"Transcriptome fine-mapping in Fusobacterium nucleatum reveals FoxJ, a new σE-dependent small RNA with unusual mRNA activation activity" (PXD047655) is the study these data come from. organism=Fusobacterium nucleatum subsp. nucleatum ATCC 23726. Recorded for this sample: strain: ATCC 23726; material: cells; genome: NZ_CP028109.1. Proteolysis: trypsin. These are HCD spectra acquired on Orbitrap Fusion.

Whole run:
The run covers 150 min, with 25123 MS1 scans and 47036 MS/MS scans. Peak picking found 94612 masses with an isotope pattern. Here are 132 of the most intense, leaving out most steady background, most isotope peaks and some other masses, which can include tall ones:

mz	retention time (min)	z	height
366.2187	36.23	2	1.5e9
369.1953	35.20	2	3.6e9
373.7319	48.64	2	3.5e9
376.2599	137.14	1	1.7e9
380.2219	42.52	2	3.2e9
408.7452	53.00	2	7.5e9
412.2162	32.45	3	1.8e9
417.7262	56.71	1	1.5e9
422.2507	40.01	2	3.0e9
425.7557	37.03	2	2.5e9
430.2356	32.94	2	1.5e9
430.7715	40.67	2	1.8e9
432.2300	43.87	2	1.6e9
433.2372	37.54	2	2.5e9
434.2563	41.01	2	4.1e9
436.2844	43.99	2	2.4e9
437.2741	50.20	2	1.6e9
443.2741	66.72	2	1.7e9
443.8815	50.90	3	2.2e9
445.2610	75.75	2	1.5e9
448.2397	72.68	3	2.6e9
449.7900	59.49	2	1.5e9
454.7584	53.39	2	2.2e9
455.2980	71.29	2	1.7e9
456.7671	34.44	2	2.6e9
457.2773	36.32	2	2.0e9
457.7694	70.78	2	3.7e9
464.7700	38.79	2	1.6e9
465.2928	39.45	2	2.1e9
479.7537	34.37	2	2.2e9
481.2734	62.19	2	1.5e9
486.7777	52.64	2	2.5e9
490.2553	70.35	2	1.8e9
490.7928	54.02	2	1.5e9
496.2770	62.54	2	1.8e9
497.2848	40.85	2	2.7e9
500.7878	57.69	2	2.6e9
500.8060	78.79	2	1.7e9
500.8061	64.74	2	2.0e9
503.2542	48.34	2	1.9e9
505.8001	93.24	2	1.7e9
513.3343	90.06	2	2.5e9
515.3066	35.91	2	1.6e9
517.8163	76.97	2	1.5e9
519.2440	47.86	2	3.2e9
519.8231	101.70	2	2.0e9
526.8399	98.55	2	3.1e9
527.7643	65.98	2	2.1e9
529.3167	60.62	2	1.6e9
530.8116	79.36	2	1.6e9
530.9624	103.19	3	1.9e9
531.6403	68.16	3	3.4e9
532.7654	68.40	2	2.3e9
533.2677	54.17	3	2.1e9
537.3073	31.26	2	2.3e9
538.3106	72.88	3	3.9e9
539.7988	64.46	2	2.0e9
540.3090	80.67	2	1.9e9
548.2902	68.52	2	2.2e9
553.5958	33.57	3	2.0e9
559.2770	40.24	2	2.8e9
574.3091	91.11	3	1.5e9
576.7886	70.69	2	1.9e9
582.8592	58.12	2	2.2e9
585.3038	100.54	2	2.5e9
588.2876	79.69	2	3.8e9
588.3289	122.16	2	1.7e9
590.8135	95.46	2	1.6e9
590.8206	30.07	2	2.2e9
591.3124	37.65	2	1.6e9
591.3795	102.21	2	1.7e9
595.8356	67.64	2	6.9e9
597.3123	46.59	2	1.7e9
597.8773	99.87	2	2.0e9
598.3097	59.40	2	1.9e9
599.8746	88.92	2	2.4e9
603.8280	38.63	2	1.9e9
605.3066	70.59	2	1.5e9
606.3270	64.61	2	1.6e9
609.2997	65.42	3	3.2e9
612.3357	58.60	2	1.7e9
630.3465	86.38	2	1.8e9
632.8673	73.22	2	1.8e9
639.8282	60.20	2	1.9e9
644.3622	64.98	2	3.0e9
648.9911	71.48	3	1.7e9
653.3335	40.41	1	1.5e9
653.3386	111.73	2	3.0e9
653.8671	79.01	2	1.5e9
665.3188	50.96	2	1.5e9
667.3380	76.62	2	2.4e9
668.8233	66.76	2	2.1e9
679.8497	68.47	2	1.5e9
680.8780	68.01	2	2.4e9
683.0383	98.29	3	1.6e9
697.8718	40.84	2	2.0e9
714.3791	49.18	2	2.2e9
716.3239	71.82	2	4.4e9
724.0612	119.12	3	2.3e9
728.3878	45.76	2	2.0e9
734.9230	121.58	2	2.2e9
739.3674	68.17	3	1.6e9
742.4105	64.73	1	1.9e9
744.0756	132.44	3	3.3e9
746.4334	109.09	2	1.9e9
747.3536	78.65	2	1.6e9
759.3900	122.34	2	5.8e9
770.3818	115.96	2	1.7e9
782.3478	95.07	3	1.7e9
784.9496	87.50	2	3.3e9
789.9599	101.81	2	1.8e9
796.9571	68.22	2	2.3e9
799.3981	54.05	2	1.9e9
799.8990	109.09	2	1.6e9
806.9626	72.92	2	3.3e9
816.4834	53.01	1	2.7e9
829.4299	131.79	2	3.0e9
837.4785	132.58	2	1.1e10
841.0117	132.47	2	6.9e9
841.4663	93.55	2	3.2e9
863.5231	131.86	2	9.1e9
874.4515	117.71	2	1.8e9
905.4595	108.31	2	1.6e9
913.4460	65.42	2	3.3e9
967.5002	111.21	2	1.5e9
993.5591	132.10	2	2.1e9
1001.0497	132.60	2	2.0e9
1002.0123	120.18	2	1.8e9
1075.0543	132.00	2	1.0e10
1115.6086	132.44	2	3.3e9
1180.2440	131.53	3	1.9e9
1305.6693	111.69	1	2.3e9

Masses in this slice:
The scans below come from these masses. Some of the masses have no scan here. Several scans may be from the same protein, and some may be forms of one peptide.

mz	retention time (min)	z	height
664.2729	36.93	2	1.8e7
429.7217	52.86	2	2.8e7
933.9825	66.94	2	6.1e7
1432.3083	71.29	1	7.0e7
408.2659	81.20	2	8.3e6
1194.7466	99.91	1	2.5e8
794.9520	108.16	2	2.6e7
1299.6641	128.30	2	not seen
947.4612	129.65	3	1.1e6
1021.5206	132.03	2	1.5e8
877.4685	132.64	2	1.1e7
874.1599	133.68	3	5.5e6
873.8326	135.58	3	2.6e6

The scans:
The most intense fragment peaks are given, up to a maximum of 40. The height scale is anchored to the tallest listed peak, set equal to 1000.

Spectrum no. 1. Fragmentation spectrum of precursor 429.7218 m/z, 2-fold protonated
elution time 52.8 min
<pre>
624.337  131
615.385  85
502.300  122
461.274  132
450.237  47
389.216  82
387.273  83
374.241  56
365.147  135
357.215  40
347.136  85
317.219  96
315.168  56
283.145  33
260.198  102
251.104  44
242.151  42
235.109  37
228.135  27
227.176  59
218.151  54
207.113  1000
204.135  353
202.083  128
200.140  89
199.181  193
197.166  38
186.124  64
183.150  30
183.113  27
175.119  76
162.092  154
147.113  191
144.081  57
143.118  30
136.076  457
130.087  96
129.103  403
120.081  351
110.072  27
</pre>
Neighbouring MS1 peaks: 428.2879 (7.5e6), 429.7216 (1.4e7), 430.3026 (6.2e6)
Sequence: SFYSNIK [0.99]
Protein: Uncharacterized protein (HMPREF0397_1124, D5RD39)
Peaks accounted for:
- y1, 147.113
- y2, 260.198
- y3, 374.241
- y4, 461.274
- y5, 624.337
- b2, 235.109
- y1-18, 129.103
- y1-17, 130.087
- y3-17, 357.215
- a2, 207.113
- int NI-28, 200.140
- int SN, 202.083
- int NI, 228.135
- int YS, 251.104
- int SNI, 315.168
- int YSN-18, 347.136
- int YSN, 365.147
- imm(F), 120.081
- imm(Y), 136.076
Likely interfering peptide: AGILLGQGK, charge 2, m/z 428.77; its peaks: y2 204.135, b3 242.151, y4 389.216, y5 502.300, y6 615.385

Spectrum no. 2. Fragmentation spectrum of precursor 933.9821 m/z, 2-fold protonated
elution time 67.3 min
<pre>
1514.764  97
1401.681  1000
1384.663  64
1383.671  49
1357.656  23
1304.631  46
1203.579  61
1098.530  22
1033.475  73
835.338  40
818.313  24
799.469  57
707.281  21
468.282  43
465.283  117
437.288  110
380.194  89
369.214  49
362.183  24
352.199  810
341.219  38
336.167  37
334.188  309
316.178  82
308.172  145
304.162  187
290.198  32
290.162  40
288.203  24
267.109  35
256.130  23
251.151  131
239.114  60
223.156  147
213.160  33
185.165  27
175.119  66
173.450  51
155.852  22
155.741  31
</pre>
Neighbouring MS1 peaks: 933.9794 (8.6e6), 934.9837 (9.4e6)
Sequence: no confident match
Seems to contain ions of: ITHLPTGIVVQC[Carbamidomethyl]QDER, charge 2, m/z 933.48; its peaks: y1 175.119, y2 304.162, b3 352.199, b4 465.283, y5 707.281, y6 835.338, y8 1033.475, y10 1203.579, y11 1304.631, y12 1401.681, y13 1514.764

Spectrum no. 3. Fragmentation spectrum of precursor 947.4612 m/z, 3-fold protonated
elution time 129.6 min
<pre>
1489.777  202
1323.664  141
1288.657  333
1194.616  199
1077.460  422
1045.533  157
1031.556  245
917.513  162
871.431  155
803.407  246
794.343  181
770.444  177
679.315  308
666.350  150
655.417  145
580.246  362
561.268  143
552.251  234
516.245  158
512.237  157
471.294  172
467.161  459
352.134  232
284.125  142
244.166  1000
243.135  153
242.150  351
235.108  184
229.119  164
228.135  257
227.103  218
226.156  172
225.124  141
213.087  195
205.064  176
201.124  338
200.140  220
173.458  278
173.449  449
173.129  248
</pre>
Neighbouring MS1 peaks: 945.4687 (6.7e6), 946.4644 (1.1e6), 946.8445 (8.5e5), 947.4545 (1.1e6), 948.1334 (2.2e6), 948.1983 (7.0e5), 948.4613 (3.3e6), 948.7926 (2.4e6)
Sequence: LQNSM[Oxidation]NIFSMGLTVGSVLEHAYGEVK [0.30] or LQNSMNIFSM[Oxidation]GLTVGSVLEHAYGEVK [0.25]
Protein: Uncharacterized protein (HMPREF0397_1124, D5RD39), if the peptide is right
Fragments explained for the first candidate:
- y6, 666.350
- y7, 803.407
- y9, 1045.533
- y12, 1288.657
- b2, 242.150
- b2-17, 225.124

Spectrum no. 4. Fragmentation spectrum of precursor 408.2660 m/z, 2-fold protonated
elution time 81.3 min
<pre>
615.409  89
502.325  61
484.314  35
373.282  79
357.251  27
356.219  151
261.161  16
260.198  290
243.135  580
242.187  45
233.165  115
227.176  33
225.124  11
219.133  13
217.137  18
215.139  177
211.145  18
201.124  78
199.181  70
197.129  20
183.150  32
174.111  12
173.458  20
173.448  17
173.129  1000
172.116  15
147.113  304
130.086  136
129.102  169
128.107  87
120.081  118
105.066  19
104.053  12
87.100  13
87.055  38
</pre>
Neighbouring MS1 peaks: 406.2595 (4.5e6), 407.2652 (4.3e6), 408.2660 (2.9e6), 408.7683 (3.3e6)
Sequence: SILELIK [0.85]
Peaks accounted for:
- y1, 147.113
- y2, 260.198
- y3, 373.282
- y4, 502.325
- y5, 615.409
- b2, 201.124
- y1-18, 129.102
- y1-17, 130.086
- y2-18, 242.187
- y4-18, 484.314
- a2, 173.129
- int IL-28, 199.181
- int LE-28, 215.139
- int LE-18, 225.124
- int IL, 227.176
- int LE, 243.135
- int ILE, 356.219

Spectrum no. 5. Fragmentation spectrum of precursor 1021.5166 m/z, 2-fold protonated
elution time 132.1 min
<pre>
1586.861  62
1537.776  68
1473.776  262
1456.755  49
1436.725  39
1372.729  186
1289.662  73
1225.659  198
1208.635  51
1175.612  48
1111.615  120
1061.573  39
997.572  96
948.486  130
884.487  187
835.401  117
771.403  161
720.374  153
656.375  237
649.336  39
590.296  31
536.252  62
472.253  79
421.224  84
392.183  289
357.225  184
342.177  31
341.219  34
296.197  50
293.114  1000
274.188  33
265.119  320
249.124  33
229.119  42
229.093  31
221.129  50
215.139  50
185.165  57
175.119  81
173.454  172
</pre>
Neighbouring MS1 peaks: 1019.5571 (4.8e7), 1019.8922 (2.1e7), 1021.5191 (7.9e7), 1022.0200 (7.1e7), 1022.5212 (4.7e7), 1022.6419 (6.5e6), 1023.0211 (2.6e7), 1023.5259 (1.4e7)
Sequence: YEVITFNNLLDAIDM[Oxidation]VR [0.99]
Protein: Sigma-54 interaction domain protein (atoC, D5RBS7)
Peaks accounted for:
- y1, 175.119
- y2, 274.188
- y3, 421.224
- y4, 536.252
- y5, 649.336
- y6, 720.374
- y7, 835.401
- y8, 948.486
- y9, 1061.573
- y10, 1175.612
- y11, 1289.662
- y12, 1436.725
- y13, 1537.776
- b2, 293.114
- b3, 392.183
- y3-64, 357.225
- y4-64, 472.253
- y6-64, 656.375
- y7-64, 771.403
- y8-64, 884.487
- y9-64, 997.572
- y10-64, 1111.615
- y11-64, 1225.659
- y12-64, 1372.729
- y13-64, 1473.776
- y14-64, 1586.861
- a2, 265.119
- int IT, 215.139
- int TF-28, 221.129
- int NN, 229.093
- int EV, 229.119
- int TF, 249.124
- int NLL, 341.219
- int NNL, 342.177

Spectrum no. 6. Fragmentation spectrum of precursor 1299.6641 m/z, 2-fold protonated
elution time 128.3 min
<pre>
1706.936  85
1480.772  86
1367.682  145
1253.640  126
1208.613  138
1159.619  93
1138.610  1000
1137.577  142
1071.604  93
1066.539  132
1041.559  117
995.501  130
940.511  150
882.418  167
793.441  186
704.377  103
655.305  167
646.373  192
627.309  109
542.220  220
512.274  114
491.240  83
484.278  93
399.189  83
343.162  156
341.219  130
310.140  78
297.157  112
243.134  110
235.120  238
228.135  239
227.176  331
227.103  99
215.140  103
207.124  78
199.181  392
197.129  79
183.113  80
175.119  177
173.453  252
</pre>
Sequence: ELAEKYEVITFN[Deamidated]NLLDAIDMVR selected as M+1 [0.50] or SFTKEYGLIVDYM[Oxidation]AEIFRELR selected as M+2 [0.10]
Protein: Sigma-54 interaction domain protein (atoC, D5RBS7), if the peptide is right
Fragments explained for the first candidate:
- y1, 175.119
- y6, 704.377
- y10, 1159.619
- b2, 243.134
- a2, 215.140

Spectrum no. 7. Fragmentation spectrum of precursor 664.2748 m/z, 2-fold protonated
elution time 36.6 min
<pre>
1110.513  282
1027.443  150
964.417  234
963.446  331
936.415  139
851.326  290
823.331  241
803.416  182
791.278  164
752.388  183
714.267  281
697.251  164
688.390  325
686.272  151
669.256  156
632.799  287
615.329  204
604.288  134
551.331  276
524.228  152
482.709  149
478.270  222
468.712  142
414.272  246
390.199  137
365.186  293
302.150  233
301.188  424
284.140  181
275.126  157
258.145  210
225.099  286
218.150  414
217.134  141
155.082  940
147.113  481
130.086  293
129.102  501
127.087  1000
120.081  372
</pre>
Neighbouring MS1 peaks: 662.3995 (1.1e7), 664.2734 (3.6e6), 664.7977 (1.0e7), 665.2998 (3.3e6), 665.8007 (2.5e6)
Sequence: HSDYC[Carbamidomethyl]QFNEK [0.90]
Protein: Uncharacterized protein (HMPREF0397_1124, D5RD39)
Peaks accounted for:
- y1, 147.113
- y3, 390.199
- b2, 225.099
- b6, 791.278
- y1-18, 129.102
- y1-17, 130.086
- y2-18, 258.145
- imm(F), 120.081
Likely interfering peptide: GPFC[Carbamidomethyl]DHHLM[Oxidation]AK, charge 2, m/z 664.80; its peaks: b2 155.082, y2 218.150, b3 302.150, y3 365.186, y4 478.270, y5 615.329, b6 714.267, y6 752.388, b7 851.326, y8 1027.443

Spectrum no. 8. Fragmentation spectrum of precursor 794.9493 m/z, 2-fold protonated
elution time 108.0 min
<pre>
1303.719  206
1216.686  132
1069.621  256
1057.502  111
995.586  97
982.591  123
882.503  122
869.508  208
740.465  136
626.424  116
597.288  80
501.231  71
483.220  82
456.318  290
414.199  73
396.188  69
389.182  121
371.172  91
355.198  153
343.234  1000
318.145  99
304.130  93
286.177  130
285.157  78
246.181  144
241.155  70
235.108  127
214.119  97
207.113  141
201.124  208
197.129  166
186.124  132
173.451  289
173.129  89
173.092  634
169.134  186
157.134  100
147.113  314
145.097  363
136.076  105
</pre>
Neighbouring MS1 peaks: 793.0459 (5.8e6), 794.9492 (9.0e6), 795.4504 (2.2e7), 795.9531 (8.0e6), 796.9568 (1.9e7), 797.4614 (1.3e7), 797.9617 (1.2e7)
Sequence: TAISFSIENGLLPVK [0.99]
Protein: Uncharacterized protein (HMPREF0397_1124, D5RD39)
Peaks accounted for:
- y1, 147.113
- y2, 246.181
- y3, 343.234
- y4, 456.318
- y6, 626.424
- y7, 740.465
- y8, 869.508
- y9, 982.591
- y10, 1069.621
- y11, 1216.686
- y12, 1303.719
- b2, 173.092
- b3, 286.177
- b4-18, 355.198
- a2, 145.097
- int PV-28, 169.134
- int IS-28, 173.129
- int PV, 197.129
- int IS, 201.124
- int SF-28, 207.113
- int SF, 235.108
- int NGL, 285.157
- int IENG, 414.199

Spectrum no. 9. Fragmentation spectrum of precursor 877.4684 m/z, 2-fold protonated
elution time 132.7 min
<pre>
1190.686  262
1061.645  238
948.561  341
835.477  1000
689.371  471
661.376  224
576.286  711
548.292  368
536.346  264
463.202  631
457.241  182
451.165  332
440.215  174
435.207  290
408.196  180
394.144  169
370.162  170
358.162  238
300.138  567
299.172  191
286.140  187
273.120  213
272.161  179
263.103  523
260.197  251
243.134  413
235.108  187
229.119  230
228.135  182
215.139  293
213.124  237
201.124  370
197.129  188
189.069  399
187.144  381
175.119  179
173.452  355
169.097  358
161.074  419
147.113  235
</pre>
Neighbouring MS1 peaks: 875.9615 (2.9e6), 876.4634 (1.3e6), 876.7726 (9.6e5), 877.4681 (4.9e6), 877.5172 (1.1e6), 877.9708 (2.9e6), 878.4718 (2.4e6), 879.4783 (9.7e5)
Sequence: GMFDIEILPAMYLLK [0.99]
Protein: Uncharacterized protein (HMPREF0397_1124, D5RD39)
Peaks accounted for:
- y1, 147.113
- y2, 260.197
- y4, 536.346
- y7, 835.477
- y8, 948.561
- y9, 1061.645
- y10, 1190.686
- b2, 189.069
- b4, 451.165
- a2, 161.074
- int PAM, 300.138
- int DIE, 358.162
- int MFD, 394.144
- int MYL, 408.196
- int PAMY, 463.202
- int PAMYL, 576.286
- int PAMYLL, 689.371

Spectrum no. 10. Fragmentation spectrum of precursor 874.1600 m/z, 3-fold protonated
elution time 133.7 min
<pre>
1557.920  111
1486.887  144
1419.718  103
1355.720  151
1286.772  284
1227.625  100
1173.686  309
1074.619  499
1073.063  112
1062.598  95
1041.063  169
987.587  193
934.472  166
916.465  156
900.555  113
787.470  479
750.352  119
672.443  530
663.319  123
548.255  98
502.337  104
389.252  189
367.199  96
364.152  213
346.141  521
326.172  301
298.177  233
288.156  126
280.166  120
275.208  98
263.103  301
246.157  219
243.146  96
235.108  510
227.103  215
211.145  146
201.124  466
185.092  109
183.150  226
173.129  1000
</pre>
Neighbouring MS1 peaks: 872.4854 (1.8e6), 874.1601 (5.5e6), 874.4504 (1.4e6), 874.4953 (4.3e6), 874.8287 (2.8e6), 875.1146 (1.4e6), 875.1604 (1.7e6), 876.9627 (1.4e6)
Sequence: SISPLSMYALASILVSSLN[Deamidated]GLINKK [0.99]
Protein: Uncharacterized protein (HMPREF0397_1124, D5RD39)
Peaks accounted for:
- y2, 275.208
- y3, 389.252
- y4, 502.337
- y6, 672.443
- y7, 787.470
- y8, 900.555
- y9, 987.587
- y10, 1074.619
- y11, 1173.686
- y12, 1286.772
- y14, 1486.887
- y15, 1557.920
- b2, 201.124
- b3, 288.156
- b4-18, 367.199
- a2, 173.129
- int PL-28, 183.150
- int SP, 185.092
- int PL, 211.145
- int YA, 235.108
- int NK, 243.146
- int ISP-18, 280.166
- int ISP, 298.177
- int PLSMYA, 663.319

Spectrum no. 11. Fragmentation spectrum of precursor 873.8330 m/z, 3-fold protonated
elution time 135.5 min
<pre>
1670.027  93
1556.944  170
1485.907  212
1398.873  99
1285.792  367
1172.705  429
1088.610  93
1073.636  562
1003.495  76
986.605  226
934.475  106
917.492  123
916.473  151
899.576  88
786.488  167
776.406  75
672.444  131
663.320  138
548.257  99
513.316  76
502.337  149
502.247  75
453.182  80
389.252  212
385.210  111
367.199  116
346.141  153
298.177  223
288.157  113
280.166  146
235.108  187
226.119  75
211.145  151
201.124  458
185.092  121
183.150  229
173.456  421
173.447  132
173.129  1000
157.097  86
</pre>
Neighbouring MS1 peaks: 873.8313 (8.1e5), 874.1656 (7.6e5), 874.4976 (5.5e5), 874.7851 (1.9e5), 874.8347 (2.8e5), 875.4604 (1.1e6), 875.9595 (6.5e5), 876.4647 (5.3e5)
Compared with scan 10, this peptide measures about 0.98 Da lighter. Shared peaks include scan 10's b2, b3, y3, y4 and y6. Shifted by that mass: that scan's y7 to 786.488, y8 to 899.576, y9 to 986.605, y10 to 1073.636, y11 to 1172.705.
Sequence: SISPLSMYALASILVSSLNGLINKK [0.99]
Protein: Uncharacterized protein (HMPREF0397_1124, D5RD39)
Peaks accounted for:
- y3, 389.252
- y4, 502.337
- y6, 672.444
- y7, 786.488
- y8, 899.576
- y9, 986.605
- y10, 1073.636
- y11, 1172.705
- y12, 1285.792
- y13, 1398.873
- y14, 1485.907
- y15, 1556.944
- y16, 1670.027
- b2, 201.124
- b3, 288.157
- b4, 385.210
- b4-18, 367.199
- a2, 173.129
- int SP-28, 157.097
- int PL-28, 183.150
- int SP, 185.092
- int PL, 211.145
- int YA, 235.108
- int ISP-18, 280.166
- int ISP, 298.177
- int SMYA, 453.182
- int PLSMYA, 663.320

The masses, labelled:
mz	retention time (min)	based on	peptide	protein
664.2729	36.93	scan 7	HSDYC[Carbamidomethyl]QFNEK	Uncharacterized protein (D5RD39)
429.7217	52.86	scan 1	SFYSNIK	Uncharacterized protein (D5RD39)
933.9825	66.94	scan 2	unknown	-
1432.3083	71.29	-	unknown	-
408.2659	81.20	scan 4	SILELIK	-
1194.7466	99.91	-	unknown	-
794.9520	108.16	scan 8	TAISFSIENGLLPVK	Uncharacterized protein (D5RD39)
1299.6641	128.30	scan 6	ELAEKYEVITFN[Deamidated]NLLDAIDMVR selected as M+1 (uncertain)	atoC, if the peptide is right
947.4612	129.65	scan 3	LQNSM[Oxidation]NIFSMGLTVGSVLEHAYGEVK (only a guess)	Uncharacterized protein (D5RD39), if the peptide is right
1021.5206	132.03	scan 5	YEVITFNNLLDAIDM[Oxidation]VR	atoC
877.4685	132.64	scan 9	GMFDIEILPAMYLLK	Uncharacterized protein (D5RD39)
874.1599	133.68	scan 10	SISPLSMYALASILVSSLN[Deamidated]GLINKK	Uncharacterized protein (D5RD39)
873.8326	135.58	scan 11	SISPLSMYALASILVSSLNGLINKK	Uncharacterized protein (D5RD39)

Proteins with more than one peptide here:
- Scans 1, 7, 8, 9, 10 and 11: 5 peptides of Uncharacterized protein (HMPREF0397_1124, D5RD39). These scans cover residues 29-35, 70-84, 93-117, 149-163 and 234-243 of its 250 residues. Scan 3 may belong here too.